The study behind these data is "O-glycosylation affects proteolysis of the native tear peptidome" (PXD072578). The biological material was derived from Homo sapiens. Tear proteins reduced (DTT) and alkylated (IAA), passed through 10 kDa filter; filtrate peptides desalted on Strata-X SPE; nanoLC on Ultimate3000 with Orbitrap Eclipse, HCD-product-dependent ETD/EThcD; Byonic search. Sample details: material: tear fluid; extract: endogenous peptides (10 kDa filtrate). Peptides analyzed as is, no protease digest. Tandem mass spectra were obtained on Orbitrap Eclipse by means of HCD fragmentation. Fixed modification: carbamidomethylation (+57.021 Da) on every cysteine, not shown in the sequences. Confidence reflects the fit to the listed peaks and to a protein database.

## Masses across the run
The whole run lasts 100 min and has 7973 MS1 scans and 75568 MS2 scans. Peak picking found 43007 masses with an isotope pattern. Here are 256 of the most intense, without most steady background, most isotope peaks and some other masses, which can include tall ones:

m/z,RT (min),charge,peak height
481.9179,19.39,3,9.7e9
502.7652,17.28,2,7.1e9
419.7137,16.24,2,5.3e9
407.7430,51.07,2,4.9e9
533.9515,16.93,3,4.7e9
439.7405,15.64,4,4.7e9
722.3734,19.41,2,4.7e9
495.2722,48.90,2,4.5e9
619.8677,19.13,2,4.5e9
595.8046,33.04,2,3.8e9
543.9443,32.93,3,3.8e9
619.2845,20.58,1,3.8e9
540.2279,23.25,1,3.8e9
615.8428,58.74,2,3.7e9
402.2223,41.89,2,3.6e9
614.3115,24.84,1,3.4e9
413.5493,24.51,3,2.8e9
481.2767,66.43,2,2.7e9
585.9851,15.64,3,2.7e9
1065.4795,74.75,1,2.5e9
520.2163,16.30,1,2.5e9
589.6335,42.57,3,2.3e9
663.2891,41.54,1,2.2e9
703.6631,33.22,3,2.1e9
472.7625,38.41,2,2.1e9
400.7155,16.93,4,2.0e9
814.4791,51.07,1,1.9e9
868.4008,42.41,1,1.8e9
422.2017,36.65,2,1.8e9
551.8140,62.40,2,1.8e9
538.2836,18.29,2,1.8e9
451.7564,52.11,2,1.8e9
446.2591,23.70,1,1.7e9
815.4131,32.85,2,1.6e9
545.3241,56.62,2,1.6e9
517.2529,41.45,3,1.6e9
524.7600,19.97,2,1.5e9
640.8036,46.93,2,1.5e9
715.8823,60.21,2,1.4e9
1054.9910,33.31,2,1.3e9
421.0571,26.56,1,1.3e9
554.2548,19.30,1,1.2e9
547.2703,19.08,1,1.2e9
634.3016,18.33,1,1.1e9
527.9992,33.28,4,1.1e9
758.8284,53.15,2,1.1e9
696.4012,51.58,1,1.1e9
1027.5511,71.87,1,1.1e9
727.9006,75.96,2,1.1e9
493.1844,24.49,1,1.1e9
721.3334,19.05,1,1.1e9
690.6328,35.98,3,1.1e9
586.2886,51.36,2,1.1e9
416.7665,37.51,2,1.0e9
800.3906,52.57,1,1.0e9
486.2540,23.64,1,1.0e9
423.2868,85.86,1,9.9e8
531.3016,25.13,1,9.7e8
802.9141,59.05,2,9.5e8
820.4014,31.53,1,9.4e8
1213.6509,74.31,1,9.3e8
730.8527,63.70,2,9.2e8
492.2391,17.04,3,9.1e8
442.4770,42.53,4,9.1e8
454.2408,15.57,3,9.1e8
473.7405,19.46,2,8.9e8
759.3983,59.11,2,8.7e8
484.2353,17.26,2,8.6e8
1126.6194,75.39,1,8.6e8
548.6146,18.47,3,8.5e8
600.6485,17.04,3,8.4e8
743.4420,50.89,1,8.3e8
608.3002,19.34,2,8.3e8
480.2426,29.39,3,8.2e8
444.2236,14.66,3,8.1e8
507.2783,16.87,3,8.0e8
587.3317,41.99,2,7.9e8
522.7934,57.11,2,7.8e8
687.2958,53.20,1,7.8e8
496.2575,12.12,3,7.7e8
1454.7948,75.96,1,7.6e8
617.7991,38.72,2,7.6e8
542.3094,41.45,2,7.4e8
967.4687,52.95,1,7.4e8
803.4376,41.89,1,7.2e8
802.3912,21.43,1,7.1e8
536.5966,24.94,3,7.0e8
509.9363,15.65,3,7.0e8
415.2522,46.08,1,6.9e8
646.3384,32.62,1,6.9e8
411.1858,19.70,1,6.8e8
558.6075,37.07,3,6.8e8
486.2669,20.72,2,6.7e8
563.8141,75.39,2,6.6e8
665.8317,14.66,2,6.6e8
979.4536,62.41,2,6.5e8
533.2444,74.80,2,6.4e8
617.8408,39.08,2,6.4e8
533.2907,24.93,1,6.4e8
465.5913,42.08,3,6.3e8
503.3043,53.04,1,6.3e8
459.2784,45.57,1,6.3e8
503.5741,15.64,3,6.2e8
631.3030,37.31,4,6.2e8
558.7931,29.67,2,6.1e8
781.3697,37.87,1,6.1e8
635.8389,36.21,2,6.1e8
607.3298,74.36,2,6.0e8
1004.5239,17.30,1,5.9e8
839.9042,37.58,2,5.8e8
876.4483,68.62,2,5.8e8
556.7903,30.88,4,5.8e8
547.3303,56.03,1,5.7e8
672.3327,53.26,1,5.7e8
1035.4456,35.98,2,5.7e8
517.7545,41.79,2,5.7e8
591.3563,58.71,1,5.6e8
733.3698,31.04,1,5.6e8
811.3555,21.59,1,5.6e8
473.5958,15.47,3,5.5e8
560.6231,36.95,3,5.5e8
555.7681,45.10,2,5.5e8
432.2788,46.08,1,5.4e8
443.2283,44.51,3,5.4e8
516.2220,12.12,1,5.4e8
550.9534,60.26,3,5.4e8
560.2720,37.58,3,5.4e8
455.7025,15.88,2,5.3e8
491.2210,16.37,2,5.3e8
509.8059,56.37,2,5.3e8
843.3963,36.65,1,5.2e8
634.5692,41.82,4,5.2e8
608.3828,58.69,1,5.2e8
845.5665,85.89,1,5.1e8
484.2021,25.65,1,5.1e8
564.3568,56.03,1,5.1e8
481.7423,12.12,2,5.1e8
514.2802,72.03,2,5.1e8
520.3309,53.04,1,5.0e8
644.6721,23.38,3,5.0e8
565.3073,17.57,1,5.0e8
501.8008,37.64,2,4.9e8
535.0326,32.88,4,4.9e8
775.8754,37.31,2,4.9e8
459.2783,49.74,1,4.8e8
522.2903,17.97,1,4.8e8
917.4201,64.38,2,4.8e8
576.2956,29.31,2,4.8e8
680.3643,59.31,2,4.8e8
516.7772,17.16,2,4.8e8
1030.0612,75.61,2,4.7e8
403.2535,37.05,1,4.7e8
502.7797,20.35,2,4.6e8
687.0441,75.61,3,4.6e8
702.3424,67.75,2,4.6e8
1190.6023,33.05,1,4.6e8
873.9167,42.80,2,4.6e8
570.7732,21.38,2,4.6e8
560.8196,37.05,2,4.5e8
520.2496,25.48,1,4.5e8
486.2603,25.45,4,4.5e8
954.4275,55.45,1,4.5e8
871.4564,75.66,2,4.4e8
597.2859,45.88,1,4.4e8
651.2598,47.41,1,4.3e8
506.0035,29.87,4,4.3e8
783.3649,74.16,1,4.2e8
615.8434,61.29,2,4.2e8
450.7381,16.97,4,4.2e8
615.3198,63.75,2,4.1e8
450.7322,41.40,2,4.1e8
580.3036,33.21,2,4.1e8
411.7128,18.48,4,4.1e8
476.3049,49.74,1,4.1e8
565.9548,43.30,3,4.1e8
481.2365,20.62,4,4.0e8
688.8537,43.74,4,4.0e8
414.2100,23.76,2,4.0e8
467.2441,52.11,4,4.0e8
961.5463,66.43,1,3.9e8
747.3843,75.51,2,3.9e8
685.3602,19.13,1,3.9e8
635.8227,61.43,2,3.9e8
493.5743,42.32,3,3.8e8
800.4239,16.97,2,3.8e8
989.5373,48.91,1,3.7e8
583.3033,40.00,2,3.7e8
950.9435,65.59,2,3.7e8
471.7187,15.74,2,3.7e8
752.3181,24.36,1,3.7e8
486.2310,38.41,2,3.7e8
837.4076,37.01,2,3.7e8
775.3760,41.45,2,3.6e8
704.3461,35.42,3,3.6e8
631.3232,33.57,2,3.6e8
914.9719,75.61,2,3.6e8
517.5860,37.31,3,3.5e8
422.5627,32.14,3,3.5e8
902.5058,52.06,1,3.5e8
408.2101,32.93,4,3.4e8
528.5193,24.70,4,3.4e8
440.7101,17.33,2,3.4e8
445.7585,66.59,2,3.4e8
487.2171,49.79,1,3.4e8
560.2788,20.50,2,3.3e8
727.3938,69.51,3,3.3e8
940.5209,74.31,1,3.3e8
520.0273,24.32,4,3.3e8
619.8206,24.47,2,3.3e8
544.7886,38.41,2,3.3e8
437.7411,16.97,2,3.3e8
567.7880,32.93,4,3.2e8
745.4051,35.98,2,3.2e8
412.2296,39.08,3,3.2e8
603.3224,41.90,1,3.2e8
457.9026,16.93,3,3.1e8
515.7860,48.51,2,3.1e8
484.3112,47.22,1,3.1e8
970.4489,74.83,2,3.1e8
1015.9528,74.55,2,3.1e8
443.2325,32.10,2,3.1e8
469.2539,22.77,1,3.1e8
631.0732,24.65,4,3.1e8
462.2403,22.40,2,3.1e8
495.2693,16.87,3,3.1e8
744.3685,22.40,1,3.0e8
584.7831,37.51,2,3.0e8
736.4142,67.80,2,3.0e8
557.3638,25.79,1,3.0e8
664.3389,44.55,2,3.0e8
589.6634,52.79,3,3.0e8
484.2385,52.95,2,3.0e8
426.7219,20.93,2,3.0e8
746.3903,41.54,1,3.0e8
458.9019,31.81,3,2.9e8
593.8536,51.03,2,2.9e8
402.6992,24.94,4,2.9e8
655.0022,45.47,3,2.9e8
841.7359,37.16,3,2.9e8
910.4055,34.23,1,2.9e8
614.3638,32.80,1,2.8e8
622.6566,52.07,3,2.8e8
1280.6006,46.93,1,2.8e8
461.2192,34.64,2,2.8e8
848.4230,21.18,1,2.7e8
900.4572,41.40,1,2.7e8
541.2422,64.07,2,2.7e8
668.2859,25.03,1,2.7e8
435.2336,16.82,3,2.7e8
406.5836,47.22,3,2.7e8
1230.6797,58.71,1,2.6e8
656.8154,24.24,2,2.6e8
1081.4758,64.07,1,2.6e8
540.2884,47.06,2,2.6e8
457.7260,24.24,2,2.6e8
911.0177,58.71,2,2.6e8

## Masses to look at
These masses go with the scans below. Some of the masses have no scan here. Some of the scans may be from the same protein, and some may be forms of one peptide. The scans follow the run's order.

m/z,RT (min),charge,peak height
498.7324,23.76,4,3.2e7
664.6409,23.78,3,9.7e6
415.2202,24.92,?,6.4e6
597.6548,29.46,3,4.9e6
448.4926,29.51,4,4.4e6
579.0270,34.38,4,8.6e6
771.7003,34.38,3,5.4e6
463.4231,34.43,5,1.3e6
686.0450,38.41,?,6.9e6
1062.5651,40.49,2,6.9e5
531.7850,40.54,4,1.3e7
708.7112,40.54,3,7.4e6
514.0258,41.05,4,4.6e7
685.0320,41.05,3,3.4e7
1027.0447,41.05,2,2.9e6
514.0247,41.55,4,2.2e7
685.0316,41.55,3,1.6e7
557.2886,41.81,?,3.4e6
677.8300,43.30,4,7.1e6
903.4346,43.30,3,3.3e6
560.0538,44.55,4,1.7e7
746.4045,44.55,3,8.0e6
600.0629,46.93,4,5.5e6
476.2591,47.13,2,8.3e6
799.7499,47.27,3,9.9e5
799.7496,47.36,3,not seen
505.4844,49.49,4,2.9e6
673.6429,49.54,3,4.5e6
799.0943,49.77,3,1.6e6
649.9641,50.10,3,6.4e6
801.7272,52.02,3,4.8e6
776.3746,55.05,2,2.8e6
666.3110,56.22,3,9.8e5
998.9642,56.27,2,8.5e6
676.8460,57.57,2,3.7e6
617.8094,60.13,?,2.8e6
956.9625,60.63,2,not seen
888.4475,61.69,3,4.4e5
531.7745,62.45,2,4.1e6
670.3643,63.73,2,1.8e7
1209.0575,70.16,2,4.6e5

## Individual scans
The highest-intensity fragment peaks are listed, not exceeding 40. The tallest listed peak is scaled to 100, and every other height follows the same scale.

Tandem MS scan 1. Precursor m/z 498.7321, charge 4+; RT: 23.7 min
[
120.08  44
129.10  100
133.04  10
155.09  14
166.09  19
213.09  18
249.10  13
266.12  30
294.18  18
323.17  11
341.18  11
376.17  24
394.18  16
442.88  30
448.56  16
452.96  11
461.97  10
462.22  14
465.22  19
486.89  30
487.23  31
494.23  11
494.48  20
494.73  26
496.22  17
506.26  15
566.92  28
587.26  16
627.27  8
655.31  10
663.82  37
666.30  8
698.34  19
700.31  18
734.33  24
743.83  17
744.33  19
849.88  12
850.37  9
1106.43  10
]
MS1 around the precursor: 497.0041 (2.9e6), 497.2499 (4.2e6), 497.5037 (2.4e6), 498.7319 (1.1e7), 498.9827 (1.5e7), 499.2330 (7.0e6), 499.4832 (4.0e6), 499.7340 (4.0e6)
Best candidate: HQQAKFGRNGSDCPDKF
Assignment confidence: confident
Matched peaks: {"166.09": "y1", "294.18": "y2", "506.26": "y4", "666.30": "y5", "700.31": "y12^2+", "266.12": "b2", "394.18": "b3", "465.22": "b4", "663.82": "b12^2+", "442.88": "b12^3+", "743.83": "b13^2+", "496.22": "b13^3+", "849.88": "b15^2+", "566.92": "b15^3+", "249.10": "b2-17", "376.17": "b3-18", "655.31": "b12-17^2+", "494.23": "precursor-18^4+", "494.48": "precursor-17^4+", "213.09": "int PD", "341.18": "int PDK", "120.08": "immonium F", "133.04": "immonium C(cam)", "494.73": "precursor-17^4+ isotope", "744.33": "b13^2+ isotope"}

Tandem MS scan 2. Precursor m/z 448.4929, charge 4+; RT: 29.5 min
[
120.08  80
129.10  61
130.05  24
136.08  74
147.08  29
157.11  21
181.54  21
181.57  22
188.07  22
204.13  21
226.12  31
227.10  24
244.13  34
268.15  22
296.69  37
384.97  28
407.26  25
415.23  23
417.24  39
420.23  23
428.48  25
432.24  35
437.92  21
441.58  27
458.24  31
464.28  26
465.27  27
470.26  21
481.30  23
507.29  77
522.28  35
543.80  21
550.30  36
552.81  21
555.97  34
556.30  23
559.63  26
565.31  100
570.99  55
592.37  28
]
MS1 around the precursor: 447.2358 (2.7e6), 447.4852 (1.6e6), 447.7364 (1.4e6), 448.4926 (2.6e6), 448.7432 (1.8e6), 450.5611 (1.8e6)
Best candidate: RLHGKTTYEKYLGPQ
Assignment confidence: fairly confident
Matched peaks: {"147.08": "y1", "244.13": "y2", "407.26": "b3", "204.13": "b3^2+", "464.28": "b4", "592.37": "b5", "296.69": "b5^2+", "543.80": "b9^2+", "130.05": "y1-17", "227.10": "y2-17", "470.26": "b8-18^2+", "136.08": "immonium Y"}

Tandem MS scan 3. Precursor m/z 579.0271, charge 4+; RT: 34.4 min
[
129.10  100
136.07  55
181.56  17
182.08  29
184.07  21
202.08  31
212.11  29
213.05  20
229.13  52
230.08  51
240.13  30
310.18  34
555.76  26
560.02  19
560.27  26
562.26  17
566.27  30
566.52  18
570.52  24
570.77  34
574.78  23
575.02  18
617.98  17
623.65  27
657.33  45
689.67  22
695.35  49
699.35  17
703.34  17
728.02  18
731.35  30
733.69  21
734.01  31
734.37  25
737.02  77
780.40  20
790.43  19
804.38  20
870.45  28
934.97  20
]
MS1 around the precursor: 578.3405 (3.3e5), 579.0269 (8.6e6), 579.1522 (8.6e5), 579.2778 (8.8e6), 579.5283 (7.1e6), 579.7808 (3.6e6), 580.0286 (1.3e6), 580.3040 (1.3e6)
Best candidate: NDNTECLARLHGKTTYEKY
Assignment confidence: confident
Matched peaks: {"182.08": "y1", "310.18": "y2", "703.34": "y5", "804.38": "y6", "790.43": "y13^2+", "870.45": "y14^2+", "934.97": "y15^2+", "623.65": "y15^3+", "657.33": "y16^3+", "695.35": "y17^3+", "733.69": "y18^3+", "230.08": "b2", "213.05": "b2-17", "202.08": "a2", "574.78": "precursor-17^4+", "136.07": "immonium Y"}

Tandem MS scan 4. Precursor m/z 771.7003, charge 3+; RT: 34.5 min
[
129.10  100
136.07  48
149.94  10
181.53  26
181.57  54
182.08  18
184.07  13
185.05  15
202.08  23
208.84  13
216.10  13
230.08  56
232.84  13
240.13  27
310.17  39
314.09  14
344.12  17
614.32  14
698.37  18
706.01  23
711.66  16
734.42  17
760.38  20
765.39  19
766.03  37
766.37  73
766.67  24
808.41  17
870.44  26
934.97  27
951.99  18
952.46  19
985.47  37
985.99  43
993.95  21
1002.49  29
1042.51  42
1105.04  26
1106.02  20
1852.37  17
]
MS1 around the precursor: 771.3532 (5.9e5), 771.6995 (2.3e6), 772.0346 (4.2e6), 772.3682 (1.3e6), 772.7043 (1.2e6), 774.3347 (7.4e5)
The same neutral mass as scan 3, in a different charge state and at about the same time. The peaks in common include that scan's b2, y1, y2, y14^2+ and y15^2+.
Best candidate: NDNTECLARLHGKTTYEKY
Assignment confidence: fairly confident
Matched peaks: {"182.08": "y1", "310.17": "y2", "698.37": "y11^2+", "870.44": "y14^2+", "934.97": "y15^2+", "1042.51": "y17^2+", "230.08": "b2", "344.12": "b3", "993.95": "b17-17^2+", "202.08": "a2", "136.07": "immonium Y"}

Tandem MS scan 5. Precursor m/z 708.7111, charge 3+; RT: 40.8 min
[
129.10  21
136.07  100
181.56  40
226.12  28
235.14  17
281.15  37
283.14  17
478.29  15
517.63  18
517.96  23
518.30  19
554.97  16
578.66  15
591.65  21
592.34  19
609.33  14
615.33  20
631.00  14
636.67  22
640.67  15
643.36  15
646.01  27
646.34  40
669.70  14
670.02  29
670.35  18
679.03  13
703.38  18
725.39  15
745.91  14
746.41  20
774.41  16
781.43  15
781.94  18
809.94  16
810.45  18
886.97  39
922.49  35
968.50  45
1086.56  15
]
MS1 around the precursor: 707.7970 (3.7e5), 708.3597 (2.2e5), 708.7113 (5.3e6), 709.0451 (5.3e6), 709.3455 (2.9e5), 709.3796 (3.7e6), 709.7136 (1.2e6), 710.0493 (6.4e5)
Best candidate: ARLHGKTTYEKYLGPQYV
Assignment confidence: fairly confident
Matched peaks: {"281.15": "y2", "478.29": "b4", "643.36": "b11^2+", "781.43": "b13^2+", "809.94": "b14^2+", "922.49": "b16^2+", "283.14": "int GPQ", "136.07": "immonium Y", "781.94": "b13^2+ isotope"}

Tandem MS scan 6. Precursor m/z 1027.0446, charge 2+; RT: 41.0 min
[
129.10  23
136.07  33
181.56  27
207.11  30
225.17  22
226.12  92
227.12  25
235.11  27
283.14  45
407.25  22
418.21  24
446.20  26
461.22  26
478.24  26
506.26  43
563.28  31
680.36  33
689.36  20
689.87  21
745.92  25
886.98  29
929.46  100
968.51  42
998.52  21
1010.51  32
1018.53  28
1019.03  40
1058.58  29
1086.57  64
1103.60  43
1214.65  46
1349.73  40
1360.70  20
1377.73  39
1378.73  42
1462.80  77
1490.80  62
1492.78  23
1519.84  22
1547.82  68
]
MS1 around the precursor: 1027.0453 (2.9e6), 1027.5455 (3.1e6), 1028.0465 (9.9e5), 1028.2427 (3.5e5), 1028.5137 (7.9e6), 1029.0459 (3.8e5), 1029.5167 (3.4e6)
Compared with scan 5, this peptide measures about 71.04 Da lighter. Moved by the same mass, divided by the ion's charge: scan 5's b4 to 407.25 (b3 here), b13^2+ to 745.92 (b12^2+ here), b16^2+ to 886.98 (b15^2+ here).
Best candidate: RLHGKTTYEKYLGPQYV
Assignment confidence: confident
Matched peaks: {"506.26": "y4", "563.28": "y5", "1360.70": "y11", "407.25": "b3", "1086.57": "b9", "1214.65": "b10", "1377.73": "b11", "689.36": "b11^2+", "1490.80": "b12", "745.92": "b12^2+", "1547.82": "b13", "886.98": "b15^2+", "968.51": "b16^2+", "680.36": "b11-18^2+", "1058.58": "a9", "1349.73": "a11", "1519.84": "a13", "1018.53": "precursor-17^2+", "226.12": "int PQ", "283.14": "int GPQ", "446.20": "int GPQY", "136.07": "immonium Y", "689.87": "b11^2+ isotope", "1019.03": "precursor-17^2+ isotope", "1378.73": "b11 isotope"}

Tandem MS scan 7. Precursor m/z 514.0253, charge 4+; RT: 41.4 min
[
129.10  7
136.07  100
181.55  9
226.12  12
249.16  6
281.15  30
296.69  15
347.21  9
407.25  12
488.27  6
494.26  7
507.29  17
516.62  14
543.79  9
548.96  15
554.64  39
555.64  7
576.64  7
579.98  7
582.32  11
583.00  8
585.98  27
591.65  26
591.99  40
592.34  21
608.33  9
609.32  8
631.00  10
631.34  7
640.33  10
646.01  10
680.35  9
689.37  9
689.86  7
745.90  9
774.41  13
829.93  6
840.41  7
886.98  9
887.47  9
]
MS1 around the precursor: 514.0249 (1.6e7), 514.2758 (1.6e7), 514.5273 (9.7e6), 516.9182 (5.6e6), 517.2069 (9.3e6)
Same neutral mass as scan 6, at another charge and at about the same time. Shared peaks include that scan's b3, b11^2+, b12^2+ and b15^2+.
Best candidate: RLHGKTTYEKYLGPQYV
Assignment confidence: confident
Matched peaks: {"281.15": "y2", "407.25": "b3", "296.69": "b5^2+", "347.21": "b6^2+", "543.79": "b9^2+", "689.37": "b11^2+", "745.90": "b12^2+", "774.41": "b13^2+", "516.62": "b13^3+", "548.96": "b14^3+", "886.98": "b15^2+", "591.65": "b15^3+", "646.01": "b16^3+", "680.35": "b11-18^2+", "226.12": "int PQ", "494.26": "int KTTY", "136.07": "immonium Y", "591.99": "b15^3+ isotope"}

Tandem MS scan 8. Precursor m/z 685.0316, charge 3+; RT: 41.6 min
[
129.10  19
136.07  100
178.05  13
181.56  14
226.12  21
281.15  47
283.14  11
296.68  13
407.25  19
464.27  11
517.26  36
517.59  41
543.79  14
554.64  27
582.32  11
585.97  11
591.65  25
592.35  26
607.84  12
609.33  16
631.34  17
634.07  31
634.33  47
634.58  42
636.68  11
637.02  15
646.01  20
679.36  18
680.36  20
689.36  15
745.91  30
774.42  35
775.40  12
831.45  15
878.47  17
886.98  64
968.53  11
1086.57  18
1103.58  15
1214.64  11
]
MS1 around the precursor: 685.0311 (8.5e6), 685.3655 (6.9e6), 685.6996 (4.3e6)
The same neutral mass as scan 7, in a different charge state and at about the same time. Shared peaks include scan 7's b3, b5^2+, b9^2+, b11^2+, b12^2+, b13^2+, b15^2+ and y2.
Best candidate: RLHGKTTYEKYLGPQYV
Assignment confidence: confident
Matched peaks: {"281.15": "y2", "407.25": "b3", "464.27": "b4", "296.68": "b5^2+", "1086.57": "b9", "543.79": "b9^2+", "1214.64": "b10", "607.84": "b10^2+", "689.36": "b11^2+", "745.91": "b12^2+", "774.42": "b13^2+", "886.98": "b15^2+", "968.53": "b16^2+", "680.36": "b11-18^2+", "878.47": "b15-17^2+", "679.36": "precursor-17^3+", "226.12": "int PQ", "283.14": "int GPQ", "136.07": "immonium Y"}

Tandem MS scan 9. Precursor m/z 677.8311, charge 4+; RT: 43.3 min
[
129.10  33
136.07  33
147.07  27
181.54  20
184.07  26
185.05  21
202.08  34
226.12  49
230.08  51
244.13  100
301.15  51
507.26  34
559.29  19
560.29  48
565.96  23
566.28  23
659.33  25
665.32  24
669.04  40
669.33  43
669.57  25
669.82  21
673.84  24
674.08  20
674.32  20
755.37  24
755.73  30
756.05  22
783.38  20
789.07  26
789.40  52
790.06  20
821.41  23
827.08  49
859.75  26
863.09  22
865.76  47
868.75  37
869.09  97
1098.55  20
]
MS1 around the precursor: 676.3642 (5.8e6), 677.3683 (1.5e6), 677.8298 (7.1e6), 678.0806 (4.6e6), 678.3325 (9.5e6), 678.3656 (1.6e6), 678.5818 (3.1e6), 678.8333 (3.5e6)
Against scan 3, the neutral mass is about 395.22 Da heavier. Shared peaks include that scan's b2. Moved by the same mass, divided by the ion's charge: that scan's y16^3+ to 789.07 (y20^3+ here), y17^3+ to 827.08 (y21^3+ here).
Best candidate: NDNTECLARLHGKTTYEKYLGPQ
Assignment confidence: fairly confident
Matched peaks: {"147.07": "y1", "244.13": "y2", "301.15": "y3", "789.07": "y20^3+", "827.08": "y21^3+", "230.08": "b2", "226.12": "y2-18", "202.08": "a2", "136.07": "immonium Y", "789.40": "y20^3+ isotope"}

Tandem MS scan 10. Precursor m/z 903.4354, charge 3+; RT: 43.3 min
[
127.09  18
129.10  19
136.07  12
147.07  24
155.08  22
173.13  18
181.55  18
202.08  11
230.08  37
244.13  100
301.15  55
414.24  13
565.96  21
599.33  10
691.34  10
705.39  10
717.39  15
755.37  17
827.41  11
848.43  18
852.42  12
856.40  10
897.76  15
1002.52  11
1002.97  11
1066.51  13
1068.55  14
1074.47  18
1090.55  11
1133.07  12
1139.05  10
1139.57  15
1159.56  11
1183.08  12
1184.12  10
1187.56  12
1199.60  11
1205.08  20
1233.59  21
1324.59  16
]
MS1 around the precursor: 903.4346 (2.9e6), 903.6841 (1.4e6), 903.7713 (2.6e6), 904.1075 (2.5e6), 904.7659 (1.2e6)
Same neutral mass as scan 9, at another charge and at about the same time. Recurring here: that scan's b2, y1, y2 and y3.
Best candidate: NDNTECLARLHGKTTYEKYLGPQ
Assignment confidence: confident
Matched peaks: {"147.07": "y1", "244.13": "y2", "301.15": "y3", "414.24": "y4", "705.39": "y6", "1199.60": "y10", "1183.08": "y20^2+", "230.08": "b2", "1074.47": "b9", "1187.56": "b10", "1324.59": "b11", "755.37": "b13^2+", "856.40": "b15^2+", "1066.51": "b18^2+", "1139.05": "b19-18^2+", "202.08": "a2", "897.76": "precursor-17^3+", "127.09": "int GP-28", "155.08": "int GP", "136.07": "immonium Y"}

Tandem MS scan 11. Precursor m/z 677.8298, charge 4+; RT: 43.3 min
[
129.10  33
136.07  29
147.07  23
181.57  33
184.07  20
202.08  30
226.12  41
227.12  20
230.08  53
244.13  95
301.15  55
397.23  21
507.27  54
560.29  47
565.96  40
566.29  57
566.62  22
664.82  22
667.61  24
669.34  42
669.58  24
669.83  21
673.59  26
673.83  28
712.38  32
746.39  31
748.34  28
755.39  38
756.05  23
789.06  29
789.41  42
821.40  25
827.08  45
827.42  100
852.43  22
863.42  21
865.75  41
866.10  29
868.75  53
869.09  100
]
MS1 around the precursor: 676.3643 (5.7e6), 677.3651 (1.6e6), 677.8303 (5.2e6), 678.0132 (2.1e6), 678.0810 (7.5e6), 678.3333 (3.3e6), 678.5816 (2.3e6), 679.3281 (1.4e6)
Same precursor as scan 9 and at about the same time. Recurring here: scan 9's b2, y1, y2, y3, y20^3+ and y21^3+.
Best candidate: NDNTECLARLHGKTTYEKYLGPQ
Assignment confidence: fairly confident
Matched peaks: {"147.07": "y1", "244.13": "y2", "301.15": "y3", "712.38": "y18^3+", "755.39": "y19^3+", "789.06": "y20^3+", "827.08": "y21^3+", "230.08": "b2", "226.12": "y2-18", "202.08": "a2", "673.59": "precursor-17^4+", "136.07": "immonium Y", "827.42": "y21^3+ isotope"}

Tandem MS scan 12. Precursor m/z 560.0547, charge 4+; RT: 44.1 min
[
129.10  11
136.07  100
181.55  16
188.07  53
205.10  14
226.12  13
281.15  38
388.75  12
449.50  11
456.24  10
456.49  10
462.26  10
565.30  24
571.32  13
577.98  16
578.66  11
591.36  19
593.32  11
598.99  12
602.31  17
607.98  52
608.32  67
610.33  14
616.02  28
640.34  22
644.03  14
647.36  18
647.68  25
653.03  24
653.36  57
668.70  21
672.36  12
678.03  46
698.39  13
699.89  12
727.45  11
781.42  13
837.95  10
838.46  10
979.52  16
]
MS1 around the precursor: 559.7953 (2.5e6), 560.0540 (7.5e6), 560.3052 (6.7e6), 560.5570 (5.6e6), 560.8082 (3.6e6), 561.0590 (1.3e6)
Compared with scan 5, this peptide measures about 113.08 Da heavier. Recurring here: that scan's y2. Shifted by that mass, divided by the ion's charge: that scan's b4 to 591.36 (b5 here), b11^2+ to 699.89 (b12^2+ here), b13^2+ to 837.95 (b14^2+ here).
Best candidate: LARLHGKTTYEKYLGPQYV
Assignment confidence: fairly confident
Matched peaks: {"281.15": "y2", "591.36": "b5", "388.75": "b7^2+", "571.32": "b10^2+", "699.89": "b12^2+", "781.42": "b13^2+", "837.95": "b14^2+", "577.98": "b15^3+", "610.33": "b16^3+", "653.03": "b17^3+", "136.07": "immonium Y"}

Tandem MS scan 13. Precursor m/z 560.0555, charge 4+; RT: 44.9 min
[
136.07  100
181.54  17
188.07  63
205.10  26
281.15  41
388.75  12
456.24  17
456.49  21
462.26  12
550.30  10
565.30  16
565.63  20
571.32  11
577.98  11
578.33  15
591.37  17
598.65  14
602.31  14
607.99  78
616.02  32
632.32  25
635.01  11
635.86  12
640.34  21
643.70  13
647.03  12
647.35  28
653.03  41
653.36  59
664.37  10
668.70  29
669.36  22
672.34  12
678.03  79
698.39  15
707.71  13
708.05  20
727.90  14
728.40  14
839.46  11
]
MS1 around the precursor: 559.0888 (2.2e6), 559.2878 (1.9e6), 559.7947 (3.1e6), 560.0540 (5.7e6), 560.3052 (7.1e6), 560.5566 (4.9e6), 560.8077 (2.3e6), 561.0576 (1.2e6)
Same precursor as scan 12. Shared peaks include that scan's b5, b7^2+, b10^2+, b15^3+, b17^3+ and y2.
Best candidate: LARLHGKTTYEKYLGPQYV
Assignment confidence: fairly confident
Matched peaks: {"281.15": "y2", "591.37": "b5", "388.75": "b7^2+", "571.32": "b10^2+", "635.86": "b11^2+", "577.98": "b15^3+", "653.03": "b17^3+", "672.34": "y11-17^2+", "136.07": "immonium Y", "653.36": "b17^3+ isotope"}

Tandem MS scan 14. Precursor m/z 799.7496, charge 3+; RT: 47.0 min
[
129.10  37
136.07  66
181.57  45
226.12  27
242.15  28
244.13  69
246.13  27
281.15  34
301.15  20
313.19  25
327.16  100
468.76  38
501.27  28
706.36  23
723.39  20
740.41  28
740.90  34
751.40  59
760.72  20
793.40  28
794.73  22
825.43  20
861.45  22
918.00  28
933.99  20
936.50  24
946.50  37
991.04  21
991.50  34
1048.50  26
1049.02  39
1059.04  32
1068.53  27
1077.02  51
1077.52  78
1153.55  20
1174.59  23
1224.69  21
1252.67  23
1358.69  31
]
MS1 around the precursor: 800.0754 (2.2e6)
Compared with scan 13, this peptide measures about 160.03 Da heavier. The peaks in common include that scan's y2. Moved by the same mass, divided by the ion's charge: scan 13's b5 to 751.40 (b6 here), b7^2+ to 468.76 (b8^2+ here).
Best candidate: CLARLHGKTTYEKYLGPQYV
Assignment confidence: fairly confident
Matched peaks: {"281.15": "y2", "501.27": "b4", "751.40": "b6", "936.50": "b8", "468.76": "b8^2+", "861.45": "b14^2+", "918.00": "b15^2+", "946.50": "b16^2+", "1059.04": "b18^2+", "246.13": "a2", "136.07": "immonium Y"}

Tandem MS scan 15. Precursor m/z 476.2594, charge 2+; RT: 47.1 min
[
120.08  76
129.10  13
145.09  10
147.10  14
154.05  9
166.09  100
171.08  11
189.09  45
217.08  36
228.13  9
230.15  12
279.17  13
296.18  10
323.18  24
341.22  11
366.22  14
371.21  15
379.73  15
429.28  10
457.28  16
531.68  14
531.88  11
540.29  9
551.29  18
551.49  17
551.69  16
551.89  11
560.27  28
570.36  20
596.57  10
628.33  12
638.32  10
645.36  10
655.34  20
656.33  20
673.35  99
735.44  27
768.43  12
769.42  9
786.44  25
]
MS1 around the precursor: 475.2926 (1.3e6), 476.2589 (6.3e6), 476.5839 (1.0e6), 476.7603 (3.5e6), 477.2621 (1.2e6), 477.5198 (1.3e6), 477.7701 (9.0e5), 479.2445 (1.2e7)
Best candidate: SETKNLLF
Assignment confidence: fairly confident
Matched peaks: {"166.09": "y1", "279.17": "y2", "735.44": "y6", "217.08": "b2", "560.27": "b5", "673.35": "b6", "786.44": "b7", "655.34": "b6-18", "656.33": "b6-17", "768.43": "b7-18", "769.42": "b7-17", "189.09": "a2", "645.36": "a6", "228.13": "int NL", "230.15": "int TK", "341.22": "int NLL", "457.28": "int TKNL", "120.08": "immonium F"}

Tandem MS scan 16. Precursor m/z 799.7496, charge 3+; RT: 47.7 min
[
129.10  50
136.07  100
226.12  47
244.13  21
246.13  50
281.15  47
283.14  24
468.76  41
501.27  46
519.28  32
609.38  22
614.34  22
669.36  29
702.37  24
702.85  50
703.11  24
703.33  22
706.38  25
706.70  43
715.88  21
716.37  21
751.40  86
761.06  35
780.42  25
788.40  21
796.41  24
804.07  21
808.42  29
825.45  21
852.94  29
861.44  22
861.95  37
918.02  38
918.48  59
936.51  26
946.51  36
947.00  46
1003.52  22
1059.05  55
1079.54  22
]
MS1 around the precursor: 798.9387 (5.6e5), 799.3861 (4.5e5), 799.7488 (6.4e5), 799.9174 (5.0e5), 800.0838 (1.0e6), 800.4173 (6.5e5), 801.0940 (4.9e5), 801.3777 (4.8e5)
The same precursor as scan 14. Recurring here: scan 14's b4, b6, b8, b8^2+, b14^2+, b16^2+, b18^2+ and y2.
Best candidate: CLARLHGKTTYEKYLGPQYV
Assignment confidence: fairly confident
Matched peaks: {"281.15": "y2", "501.27": "b4", "614.34": "b5", "751.40": "b6", "808.42": "b7", "936.51": "b8", "468.76": "b8^2+", "519.28": "b9^2+", "861.44": "b14^2+", "946.51": "b16^2+", "1059.05": "b18^2+", "1079.54": "y9-17", "852.94": "b14-17^2+", "246.13": "a2", "780.42": "a7", "226.12": "int PQ", "283.14": "int GPQ", "136.07": "immonium Y", "947.00": "b16^2+ isotope"}

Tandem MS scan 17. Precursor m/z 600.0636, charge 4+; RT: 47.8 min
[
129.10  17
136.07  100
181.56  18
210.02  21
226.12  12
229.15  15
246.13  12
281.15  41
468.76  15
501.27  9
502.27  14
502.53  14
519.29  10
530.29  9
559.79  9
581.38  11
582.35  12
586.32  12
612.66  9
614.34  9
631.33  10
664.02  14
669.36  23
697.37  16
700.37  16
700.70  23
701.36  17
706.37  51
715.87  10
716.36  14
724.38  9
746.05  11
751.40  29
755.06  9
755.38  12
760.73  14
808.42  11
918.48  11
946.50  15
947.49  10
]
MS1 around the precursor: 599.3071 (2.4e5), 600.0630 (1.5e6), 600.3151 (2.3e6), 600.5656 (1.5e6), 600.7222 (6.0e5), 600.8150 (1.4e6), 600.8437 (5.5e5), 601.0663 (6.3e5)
Same neutral mass as scan 14, in a different charge state. The peaks in common include scan 14's b4, b6, b8^2+, b16^2+ and y2.
Best candidate: CLARLHGKTTYEKYLGPQYV
Assignment confidence: confident
Matched peaks: {"281.15": "y2", "501.27": "b4", "614.34": "b5", "751.40": "b6", "808.42": "b7", "468.76": "b8^2+", "519.29": "b9^2+", "715.87": "b12^2+", "946.50": "b16^2+", "631.33": "b16^3+", "706.37": "b18^3+", "760.73": "b19^3+", "246.13": "a2", "226.12": "int PQ", "136.07": "immonium Y"}

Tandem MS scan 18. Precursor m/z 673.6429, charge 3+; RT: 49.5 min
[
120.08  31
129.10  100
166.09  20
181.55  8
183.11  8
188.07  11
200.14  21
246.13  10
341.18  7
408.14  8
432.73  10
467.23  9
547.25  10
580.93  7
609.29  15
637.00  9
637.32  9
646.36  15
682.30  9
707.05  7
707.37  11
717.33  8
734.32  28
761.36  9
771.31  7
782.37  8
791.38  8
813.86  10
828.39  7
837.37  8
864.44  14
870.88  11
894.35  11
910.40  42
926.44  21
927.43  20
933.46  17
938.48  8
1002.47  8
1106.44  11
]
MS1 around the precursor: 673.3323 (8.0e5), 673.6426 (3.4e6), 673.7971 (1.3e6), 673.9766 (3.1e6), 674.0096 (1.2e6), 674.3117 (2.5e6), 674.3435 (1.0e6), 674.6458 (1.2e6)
Best candidate: AKFGRNGSDCPDKFCLF
Assignment confidence: fairly confident
Matched peaks: {"166.09": "y1", "926.44": "y7", "910.40": "y15^2+", "200.14": "b2", "933.46": "b9", "467.23": "b9^2+", "547.25": "b10^2+", "717.33": "b13^2+", "870.88": "b15^2+", "927.43": "b16^2+", "183.11": "b2-17", "341.18": "int PDK", "120.08": "immonium F"}

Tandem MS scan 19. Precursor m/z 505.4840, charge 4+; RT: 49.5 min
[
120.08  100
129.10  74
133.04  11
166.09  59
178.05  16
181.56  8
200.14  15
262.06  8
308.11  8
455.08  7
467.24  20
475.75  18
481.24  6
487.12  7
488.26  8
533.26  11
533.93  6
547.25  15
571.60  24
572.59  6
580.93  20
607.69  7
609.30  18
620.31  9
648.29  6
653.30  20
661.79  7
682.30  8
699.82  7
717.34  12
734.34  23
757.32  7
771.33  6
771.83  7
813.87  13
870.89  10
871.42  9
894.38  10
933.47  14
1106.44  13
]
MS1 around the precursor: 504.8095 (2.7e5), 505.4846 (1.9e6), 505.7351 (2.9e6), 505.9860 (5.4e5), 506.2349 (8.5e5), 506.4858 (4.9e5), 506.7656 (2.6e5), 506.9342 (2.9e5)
The same neutral mass as scan 18, at another charge and at about the same time. Recurring here: that scan's b2, b9, b9^2+, b10^2+, b13^2+, b15^2+ and y1.
Best candidate: AKFGRNGSDCPDKFCLF
Assignment confidence: fairly confident
Matched peaks: {"166.09": "y1", "200.14": "b2", "933.47": "b9", "467.24": "b9^2+", "547.25": "b10^2+", "653.30": "b12^2+", "717.34": "b13^2+", "870.89": "b15^2+", "580.93": "b15^3+", "308.11": "int FC", "488.26": "int PDKF", "648.29": "int PDKFC", "120.08": "immonium F", "133.04": "immonium C(cam)"}

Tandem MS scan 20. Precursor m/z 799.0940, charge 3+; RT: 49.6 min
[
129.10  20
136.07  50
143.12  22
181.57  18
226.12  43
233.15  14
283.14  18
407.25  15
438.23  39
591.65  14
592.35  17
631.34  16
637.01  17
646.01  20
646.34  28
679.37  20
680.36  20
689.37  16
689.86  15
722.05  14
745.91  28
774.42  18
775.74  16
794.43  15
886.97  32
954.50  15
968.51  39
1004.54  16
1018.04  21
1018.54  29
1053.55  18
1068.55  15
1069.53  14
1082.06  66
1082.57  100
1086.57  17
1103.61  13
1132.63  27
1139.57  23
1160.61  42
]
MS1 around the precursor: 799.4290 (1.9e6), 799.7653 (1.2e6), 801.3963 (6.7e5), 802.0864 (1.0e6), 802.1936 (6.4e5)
Compared with scan 6, this peptide measures about 342.19 Da heavier. The peaks in common include scan 6's b3, b9, b11^2+, b12^2+, b15^2+ and b16^2+.
Best candidate: RLHGKTTYEKYLGPQYVAGIT
Assignment confidence: confident
Matched peaks: {"233.15": "y2", "407.25": "b3", "1086.57": "b9", "689.37": "b11^2+", "745.91": "b12^2+", "774.42": "b13^2+", "886.97": "b15^2+", "968.51": "b16^2+", "1018.04": "b17^2+", "1053.55": "b18^2+", "1082.06": "b19^2+", "1068.55": "b9-18", "1069.53": "b9-17", "680.36": "b11-18^2+", "283.14": "int GPQ", "136.07": "immonium Y", "1018.54": "b17^2+ isotope", "1082.57": "b19^2+ isotope"}

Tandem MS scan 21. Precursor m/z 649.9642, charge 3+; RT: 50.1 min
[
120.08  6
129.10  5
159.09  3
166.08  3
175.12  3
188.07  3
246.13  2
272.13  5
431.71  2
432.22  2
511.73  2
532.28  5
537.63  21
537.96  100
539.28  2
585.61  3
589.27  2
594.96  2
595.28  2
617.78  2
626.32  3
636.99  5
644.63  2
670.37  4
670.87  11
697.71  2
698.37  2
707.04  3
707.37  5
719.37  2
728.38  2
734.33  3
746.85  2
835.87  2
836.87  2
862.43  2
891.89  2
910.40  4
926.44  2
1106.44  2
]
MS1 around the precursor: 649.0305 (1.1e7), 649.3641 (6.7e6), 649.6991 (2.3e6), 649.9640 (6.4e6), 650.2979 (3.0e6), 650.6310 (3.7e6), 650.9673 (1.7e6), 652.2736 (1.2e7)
Compared with scan 18, the neutral mass is about 71.04 Da lighter. Recurring here: scan 18's y1, y7 and y15^2+. Shifted by that mass, divided by the ion's charge: scan 18's b9 to 862.43 (b8 here), b9^2+ to 431.71 (b8^2+ here), b10^2+ to 511.73 (b9^2+ here), b16^2+ to 891.89 (b15^2+ here).
Best candidate: KFGRNGSDCPDKFCLF
Assignment confidence: fairly confident
Matched peaks: {"166.08": "y1", "926.44": "y7", "836.87": "y14^2+", "910.40": "y15^2+", "862.43": "b8", "431.71": "b8^2+", "511.73": "b9^2+", "617.78": "b11^2+", "891.89": "b15^2+", "746.85": "b13-17^2+", "120.08": "immonium F"}

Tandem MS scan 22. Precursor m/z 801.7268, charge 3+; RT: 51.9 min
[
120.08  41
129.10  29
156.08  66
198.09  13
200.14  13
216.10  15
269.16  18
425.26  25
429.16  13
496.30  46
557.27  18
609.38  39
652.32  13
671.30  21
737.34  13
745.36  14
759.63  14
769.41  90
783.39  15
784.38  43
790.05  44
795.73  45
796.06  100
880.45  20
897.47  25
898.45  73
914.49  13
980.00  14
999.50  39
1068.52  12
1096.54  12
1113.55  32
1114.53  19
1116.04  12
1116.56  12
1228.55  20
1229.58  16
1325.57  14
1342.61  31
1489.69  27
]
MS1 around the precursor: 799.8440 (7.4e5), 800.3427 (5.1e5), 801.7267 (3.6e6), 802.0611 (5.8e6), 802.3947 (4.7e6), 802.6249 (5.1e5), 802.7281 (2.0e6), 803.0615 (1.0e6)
Best candidate: QSETKNLLFNDNTECLARLH
Assignment confidence: confident
Matched peaks: {"156.08": "y1", "269.16": "y2", "425.26": "y3", "496.30": "y4", "609.38": "y5", "769.41": "y6", "898.45": "y7", "999.50": "y8", "1113.55": "y9", "557.27": "y9^2+", "1228.55": "y10", "1342.61": "y11", "1489.69": "y12", "745.36": "y12^2+", "216.10": "b2", "914.49": "b8", "880.45": "y7-18", "1325.57": "y11-17", "198.09": "b2-18", "429.16": "b4-17", "671.30": "b6-17", "783.39": "b7-18", "784.38": "b7-17", "897.47": "b8-17", "1116.04": "b19-17^2+", "795.73": "precursor-18^3+", "796.06": "precursor-17^3+", "120.08": "immonium F"}

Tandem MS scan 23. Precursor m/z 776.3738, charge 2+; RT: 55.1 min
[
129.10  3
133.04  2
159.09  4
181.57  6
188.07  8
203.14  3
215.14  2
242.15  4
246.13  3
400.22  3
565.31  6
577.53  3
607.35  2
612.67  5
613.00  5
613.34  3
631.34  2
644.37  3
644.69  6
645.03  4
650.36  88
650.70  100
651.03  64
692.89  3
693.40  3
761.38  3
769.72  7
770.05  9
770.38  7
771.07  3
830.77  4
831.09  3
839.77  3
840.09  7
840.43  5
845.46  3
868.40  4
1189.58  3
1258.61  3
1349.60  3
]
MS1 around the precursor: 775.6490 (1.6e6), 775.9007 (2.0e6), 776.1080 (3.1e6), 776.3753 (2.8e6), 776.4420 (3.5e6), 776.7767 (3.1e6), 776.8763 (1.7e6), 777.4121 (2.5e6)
Best candidate: KNLLFNDNTECLA
Assignment confidence: fairly confident
Matched peaks: {"203.14": "y2", "845.46": "b7", "1189.58": "b10", "1349.60": "b11", "133.04": "immonium C(cam)"}

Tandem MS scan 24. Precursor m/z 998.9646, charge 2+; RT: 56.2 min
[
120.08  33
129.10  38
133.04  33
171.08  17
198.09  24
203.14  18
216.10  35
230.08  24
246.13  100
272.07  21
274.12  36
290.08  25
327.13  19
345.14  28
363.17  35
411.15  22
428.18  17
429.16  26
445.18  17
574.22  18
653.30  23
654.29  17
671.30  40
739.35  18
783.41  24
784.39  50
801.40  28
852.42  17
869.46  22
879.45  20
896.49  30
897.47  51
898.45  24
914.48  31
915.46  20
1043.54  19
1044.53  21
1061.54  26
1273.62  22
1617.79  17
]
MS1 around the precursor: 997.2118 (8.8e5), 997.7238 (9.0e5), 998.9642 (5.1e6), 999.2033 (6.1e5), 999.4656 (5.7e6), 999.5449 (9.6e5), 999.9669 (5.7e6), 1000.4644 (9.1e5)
Against scan 22, the neutral mass is about 406.24 Da lighter. Shared peaks include that scan's b2 and b8. Moved by the same mass: that scan's y5 to 203.14 (y2 here), y6 to 363.17 (y3 here).
Best candidate: QSETKNLLFNDNTECLA
Assignment confidence: fairly confident
Matched peaks: {"203.14": "y2", "363.17": "y3", "216.10": "b2", "345.14": "b3", "801.40": "b7", "914.48": "b8", "198.09": "b2-18", "327.13": "b3-18", "428.18": "b4-18", "429.16": "b4-17", "671.30": "b6-17", "783.41": "b7-18", "784.39": "b7-17", "896.49": "b8-18", "897.47": "b8-17", "1043.54": "b9-18", "1044.53": "b9-17", "1273.62": "b11-17", "230.08": "int ND", "246.13": "int CL-28", "272.07": "int EC-18", "274.12": "int CL", "290.08": "int EC", "120.08": "immonium F", "133.04": "immonium C(cam)"}

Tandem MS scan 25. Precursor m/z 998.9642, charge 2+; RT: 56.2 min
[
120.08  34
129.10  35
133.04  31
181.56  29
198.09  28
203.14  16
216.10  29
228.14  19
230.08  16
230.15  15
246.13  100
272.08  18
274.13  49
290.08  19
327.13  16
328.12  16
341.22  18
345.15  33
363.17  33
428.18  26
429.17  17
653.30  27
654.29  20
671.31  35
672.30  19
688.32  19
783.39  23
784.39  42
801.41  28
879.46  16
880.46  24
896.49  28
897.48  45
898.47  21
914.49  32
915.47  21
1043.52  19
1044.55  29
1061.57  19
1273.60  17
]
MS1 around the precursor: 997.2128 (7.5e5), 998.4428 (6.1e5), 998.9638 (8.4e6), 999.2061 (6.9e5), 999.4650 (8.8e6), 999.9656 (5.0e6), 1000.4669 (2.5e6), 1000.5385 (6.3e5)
The same precursor as scan 24 and at about the same time. Recurring here: that scan's b2, b7, b8, y2 and y3.
Best candidate: QSETKNLLFNDNTECLA
Assignment confidence: fairly confident
Matched peaks: {"203.14": "y2", "363.17": "y3", "216.10": "b2", "688.32": "b6", "801.41": "b7", "914.49": "b8", "1061.57": "b9", "198.09": "b2-18", "327.13": "b3-18", "328.12": "b3-17", "428.18": "b4-18", "429.17": "b4-17", "671.31": "b6-17", "784.39": "b7-17", "896.49": "b8-18", "897.48": "b8-17", "1044.55": "b9-17", "1273.60": "b11-17", "228.14": "int NL", "230.08": "int ND", "230.15": "int TK", "246.13": "int CL-28", "274.13": "int CL", "290.08": "int EC", "341.22": "int NLL", "120.08": "immonium F", "133.04": "immonium C(cam)"}

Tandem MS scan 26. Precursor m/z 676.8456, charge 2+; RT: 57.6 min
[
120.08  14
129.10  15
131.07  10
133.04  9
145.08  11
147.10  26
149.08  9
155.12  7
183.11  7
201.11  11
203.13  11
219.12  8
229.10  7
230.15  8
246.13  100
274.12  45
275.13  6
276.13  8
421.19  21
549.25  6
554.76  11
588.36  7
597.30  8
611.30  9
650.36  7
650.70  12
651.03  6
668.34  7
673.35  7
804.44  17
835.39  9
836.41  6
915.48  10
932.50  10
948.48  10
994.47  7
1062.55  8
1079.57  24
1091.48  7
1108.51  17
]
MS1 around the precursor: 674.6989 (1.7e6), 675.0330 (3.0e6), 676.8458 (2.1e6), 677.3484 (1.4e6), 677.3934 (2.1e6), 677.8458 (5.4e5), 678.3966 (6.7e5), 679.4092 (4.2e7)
Best candidate: CLFQSETKNLL
Assignment confidence: confident
Matched peaks: {"588.36": "y5", "804.44": "y7", "932.50": "y8", "1079.57": "y9", "274.12": "b2", "421.19": "b3", "549.25": "b4", "994.47": "b8", "1108.51": "b9", "554.76": "b9^2+", "611.30": "b10^2+", "915.48": "y8-17", "1062.55": "y9-17", "1091.48": "b9-17", "133.04": "a1", "246.13": "a2", "668.34": "precursor-17^2+", "230.15": "int TK", "276.13": "int FQ", "120.08": "immonium F"}

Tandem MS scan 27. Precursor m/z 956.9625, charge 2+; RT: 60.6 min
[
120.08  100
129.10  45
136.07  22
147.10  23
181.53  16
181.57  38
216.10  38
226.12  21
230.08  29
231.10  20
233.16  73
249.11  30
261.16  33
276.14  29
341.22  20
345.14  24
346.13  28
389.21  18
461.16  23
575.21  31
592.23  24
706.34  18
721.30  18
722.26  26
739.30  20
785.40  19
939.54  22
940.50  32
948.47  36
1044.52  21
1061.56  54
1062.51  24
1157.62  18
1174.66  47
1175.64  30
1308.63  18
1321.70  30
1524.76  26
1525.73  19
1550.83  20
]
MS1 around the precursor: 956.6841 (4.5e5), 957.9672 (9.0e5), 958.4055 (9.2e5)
Best candidate: LFQSETKNLLFNDNTE
Assignment confidence: confident
Matched peaks: {"249.11": "y2", "739.30": "y6", "1308.63": "y11", "261.16": "b2", "389.21": "b3", "706.34": "b6", "948.47": "b8", "1061.56": "b9", "1174.66": "b10", "1321.70": "b11", "231.10": "y2-18", "345.14": "y3-18", "346.13": "y3-17", "461.16": "y4-17", "722.26": "y6-17", "1044.52": "b9-17", "1157.62": "b10-17", "233.16": "a2", "216.10": "int QS", "230.08": "int ND", "341.22": "int NLL", "120.08": "immonium F"}

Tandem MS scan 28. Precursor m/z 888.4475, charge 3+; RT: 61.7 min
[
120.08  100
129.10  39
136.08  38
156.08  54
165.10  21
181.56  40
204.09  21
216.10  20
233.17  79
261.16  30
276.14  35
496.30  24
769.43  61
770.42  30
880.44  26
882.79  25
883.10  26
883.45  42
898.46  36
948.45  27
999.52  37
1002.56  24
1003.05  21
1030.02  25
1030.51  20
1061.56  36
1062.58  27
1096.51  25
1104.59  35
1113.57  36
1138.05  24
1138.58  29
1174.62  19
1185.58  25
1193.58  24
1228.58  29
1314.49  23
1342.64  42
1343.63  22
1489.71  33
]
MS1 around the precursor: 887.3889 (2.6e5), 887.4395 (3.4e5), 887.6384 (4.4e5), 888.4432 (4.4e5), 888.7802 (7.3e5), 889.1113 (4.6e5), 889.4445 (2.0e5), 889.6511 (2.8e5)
Relative to scan 22, this peptide measures about 260.16 Da heavier. Shared peaks include scan 22's y1, y4, y6, y7, y8, y9 and y12.
Best candidate: LFQSETKNLLFNDNTECLARLH
Assignment confidence: confident
Matched peaks: {"156.08": "y1", "496.30": "y4", "769.43": "y6", "898.46": "y7", "999.52": "y8", "1113.57": "y9", "1228.58": "y10", "1342.64": "y11", "1489.71": "y12", "1030.02": "y17^2+", "1138.05": "y19^2+", "261.16": "b2", "1061.56": "b9", "883.45": "b15^2+", "880.44": "y7-18", "1096.51": "y9-17", "1193.58": "y20-17^2+", "233.17": "a2", "882.79": "precursor-17^3+", "216.10": "int QS", "276.14": "int FQ", "120.08": "immonium F"}

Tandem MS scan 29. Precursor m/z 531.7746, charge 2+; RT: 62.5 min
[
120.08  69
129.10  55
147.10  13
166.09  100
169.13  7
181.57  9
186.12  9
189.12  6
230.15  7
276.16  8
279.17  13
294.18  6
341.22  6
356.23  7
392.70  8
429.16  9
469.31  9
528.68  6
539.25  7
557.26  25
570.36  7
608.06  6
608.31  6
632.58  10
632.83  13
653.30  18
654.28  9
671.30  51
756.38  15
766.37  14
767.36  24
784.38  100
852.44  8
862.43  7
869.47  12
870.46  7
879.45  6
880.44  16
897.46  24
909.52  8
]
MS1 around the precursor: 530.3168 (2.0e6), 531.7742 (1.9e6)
Against scan 15, the neutral mass is about 111.03 Da heavier. Shared peaks include scan 15's y1 and y2. Shifted by that mass: scan 15's b5 to 671.30 (b6 here), b6 to 784.38 (b7 here), b7 to 897.46 (b8 here).
Best candidate: [Gln->pyro-Glu]-QSETKNLLF
Assignment confidence: confident
Matched peaks: {"166.09": "y1", "279.17": "y2", "429.16": "b4", "557.26": "b5", "671.30": "b6", "784.38": "b7", "392.70": "b7^2+", "897.46": "b8", "539.25": "b5-18", "653.30": "b6-18", "654.28": "b6-17", "766.37": "b7-18", "767.36": "b7-17", "879.45": "b8-18", "880.44": "b8-17", "869.47": "a8", "230.15": "int TK", "341.22": "int NLL", "356.23": "int KNL", "469.31": "int KNLL", "120.08": "immonium F"}

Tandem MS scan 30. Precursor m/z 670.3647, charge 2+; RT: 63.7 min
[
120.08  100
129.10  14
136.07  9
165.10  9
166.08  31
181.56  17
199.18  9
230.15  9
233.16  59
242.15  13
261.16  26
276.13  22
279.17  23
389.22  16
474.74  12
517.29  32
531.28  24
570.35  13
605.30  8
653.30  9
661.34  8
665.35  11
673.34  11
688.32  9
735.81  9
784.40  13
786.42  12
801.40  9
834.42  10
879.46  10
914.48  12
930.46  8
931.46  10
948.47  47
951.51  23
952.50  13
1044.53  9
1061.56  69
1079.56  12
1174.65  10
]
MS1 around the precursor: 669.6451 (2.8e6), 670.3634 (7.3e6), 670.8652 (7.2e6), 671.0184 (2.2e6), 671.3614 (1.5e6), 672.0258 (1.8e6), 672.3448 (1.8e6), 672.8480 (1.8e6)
Compared with scan 15, the neutral mass is about 388.21 Da heavier. Recurring here: scan 15's y1 and y2. Moved by the same mass: scan 15's b2 to 605.30 (b5 here), b5 to 948.47 (b8 here), b6 to 1061.56 (b9 here), b7 to 1174.65 (b10 here).
Best candidate: LFQSETKNLLF
Assignment confidence: confident
Matched peaks: {"166.08": "y1", "279.17": "y2", "951.51": "y8", "1079.56": "y9", "261.16": "b2", "389.22": "b3", "605.30": "b5", "948.47": "b8", "474.74": "b8^2+", "1061.56": "b9", "531.28": "b9^2+", "1174.65": "b10", "930.46": "b8-18", "931.46": "b8-17", "1044.53": "b9-17", "233.16": "a2", "230.15": "int TK", "276.13": "int FQ", "120.08": "immonium F"}

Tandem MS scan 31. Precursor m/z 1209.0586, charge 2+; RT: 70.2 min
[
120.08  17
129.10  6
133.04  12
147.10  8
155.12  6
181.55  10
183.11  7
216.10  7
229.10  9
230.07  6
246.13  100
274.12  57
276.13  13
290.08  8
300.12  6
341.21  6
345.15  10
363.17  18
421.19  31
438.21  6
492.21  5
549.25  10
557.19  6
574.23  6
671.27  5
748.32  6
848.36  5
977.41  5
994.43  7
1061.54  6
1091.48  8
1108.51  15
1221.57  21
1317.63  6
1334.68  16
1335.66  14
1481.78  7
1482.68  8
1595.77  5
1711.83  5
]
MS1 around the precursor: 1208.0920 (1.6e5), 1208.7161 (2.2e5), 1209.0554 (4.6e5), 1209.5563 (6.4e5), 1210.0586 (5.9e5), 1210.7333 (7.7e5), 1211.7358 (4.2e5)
Relative to scan 25, the neutral mass is about 420.19 Da heavier. Shared peaks include that scan's y3. Shifted by that mass: that scan's b6 to 1108.51 (b9 here), b8 to 1334.68 (b11 here).
Best candidate: CLFQSETKNLLFNDNTECLA
Assignment confidence: fairly confident
Matched peaks: {"363.17": "y3", "492.21": "y4", "274.12": "b2", "421.19": "b3", "549.25": "b4", "1108.51": "b9", "1334.68": "b11", "848.36": "b7-18", "1091.48": "b9-17", "133.04": "a1", "246.13": "a2", "216.10": "int QS", "276.13": "int FQ", "290.08": "int EC", "120.08": "immonium F"}

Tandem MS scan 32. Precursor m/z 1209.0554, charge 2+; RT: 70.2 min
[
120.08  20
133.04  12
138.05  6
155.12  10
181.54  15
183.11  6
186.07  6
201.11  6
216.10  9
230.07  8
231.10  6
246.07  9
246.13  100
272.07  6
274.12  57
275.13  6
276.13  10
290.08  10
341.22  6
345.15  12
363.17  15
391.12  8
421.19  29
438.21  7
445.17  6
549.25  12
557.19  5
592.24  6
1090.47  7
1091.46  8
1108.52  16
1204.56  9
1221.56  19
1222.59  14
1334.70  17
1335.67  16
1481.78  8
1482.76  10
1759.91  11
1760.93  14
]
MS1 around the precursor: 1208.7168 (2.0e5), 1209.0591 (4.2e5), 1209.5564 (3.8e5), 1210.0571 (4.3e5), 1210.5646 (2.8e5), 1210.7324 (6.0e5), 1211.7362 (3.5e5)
The same precursor as scan 31 and at about the same time. Recurring here: that scan's b2, b3, b4 and y3.
Best candidate: CLFQSETKNLLFNDNTECLA
Assignment confidence: fairly confident
Matched peaks: {"363.17": "y3", "274.12": "b2", "421.19": "b3", "549.25": "b4", "1204.56": "b10-17", "133.04": "a1", "246.13": "a2", "216.10": "int QS", "230.07": "int ND", "231.10": "int ET", "272.07": "int EC-18", "276.13": "int FQ", "290.08": "int EC", "341.22": "int NLL", "391.12": "int TEC", "445.17": "int NDNT", "120.08": "immonium F"}

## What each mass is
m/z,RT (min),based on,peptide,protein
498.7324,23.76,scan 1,HQQAKFGRNGSDCPDKF,LTF
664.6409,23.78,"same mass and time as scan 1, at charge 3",HQQAKFGRNGSDCPDKF,LTF
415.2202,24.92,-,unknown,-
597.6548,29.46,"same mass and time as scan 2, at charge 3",RLHGKTTYEKYLGPQ,LTF
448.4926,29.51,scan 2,RLHGKTTYEKYLGPQ,LTF
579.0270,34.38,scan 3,NDNTECLARLHGKTTYEKY,LTF
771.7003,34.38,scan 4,NDNTECLARLHGKTTYEKY,LTF
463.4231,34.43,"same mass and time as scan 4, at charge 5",NDNTECLARLHGKTTYEKY,LTF
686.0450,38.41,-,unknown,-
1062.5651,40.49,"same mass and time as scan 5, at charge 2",ARLHGKTTYEKYLGPQYV,LTF
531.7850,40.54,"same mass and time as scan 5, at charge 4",ARLHGKTTYEKYLGPQYV,LTF
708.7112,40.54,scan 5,ARLHGKTTYEKYLGPQYV,LTF
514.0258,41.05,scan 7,RLHGKTTYEKYLGPQYV,LTF
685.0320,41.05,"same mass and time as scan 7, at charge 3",RLHGKTTYEKYLGPQYV,LTF
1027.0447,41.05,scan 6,RLHGKTTYEKYLGPQYV,LTF
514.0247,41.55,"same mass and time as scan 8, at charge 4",RLHGKTTYEKYLGPQYV,LTF
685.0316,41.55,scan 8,RLHGKTTYEKYLGPQYV,LTF
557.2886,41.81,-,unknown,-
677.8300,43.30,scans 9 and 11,NDNTECLARLHGKTTYEKYLGPQ,LTF
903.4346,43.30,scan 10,NDNTECLARLHGKTTYEKYLGPQ,LTF
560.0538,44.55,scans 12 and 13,LARLHGKTTYEKYLGPQYV,LTF
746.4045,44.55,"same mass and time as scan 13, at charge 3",LARLHGKTTYEKYLGPQYV,LTF
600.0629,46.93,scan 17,CLARLHGKTTYEKYLGPQYV,LTF
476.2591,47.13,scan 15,SETKNLLF,LTF
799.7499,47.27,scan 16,CLARLHGKTTYEKYLGPQYV,LTF
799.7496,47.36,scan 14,CLARLHGKTTYEKYLGPQYV,LTF
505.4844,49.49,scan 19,AKFGRNGSDCPDKFCLF,LTF
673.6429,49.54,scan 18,AKFGRNGSDCPDKFCLF,LTF
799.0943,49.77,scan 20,RLHGKTTYEKYLGPQYVAGIT,LTF
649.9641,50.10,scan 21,KFGRNGSDCPDKFCLF,LTF
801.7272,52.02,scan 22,QSETKNLLFNDNTECLARLH,LTF
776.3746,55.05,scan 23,KNLLFNDNTECLA,LTF
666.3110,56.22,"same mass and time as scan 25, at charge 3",QSETKNLLFNDNTECLA,LTF
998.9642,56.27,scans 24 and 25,QSETKNLLFNDNTECLA,LTF
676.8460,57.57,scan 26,CLFQSETKNLL,LTF
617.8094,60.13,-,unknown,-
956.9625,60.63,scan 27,LFQSETKNLLFNDNTE,LTF
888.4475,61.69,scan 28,LFQSETKNLLFNDNTECLARLH,LTF
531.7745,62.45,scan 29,[Gln->pyro-Glu]-QSETKNLLF,LTF
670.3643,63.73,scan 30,LFQSETKNLLF,LTF
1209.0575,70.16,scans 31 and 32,CLFQSETKNLLFNDNTECLA,LTF

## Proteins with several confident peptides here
- Scans 1, 2, 3, 4, 5, 6, 7, 8, 9, 10, 11, 12, 13, 14, 15, 16, 17, 18, 19, 20, 21, 22, 23, 24, 25, 26, 27, 28, 29, 30, 31 and 32: 21 peptides of Lactotransferrin (LTF, P02788). These scans cover residues 634-691 of its 710 residues.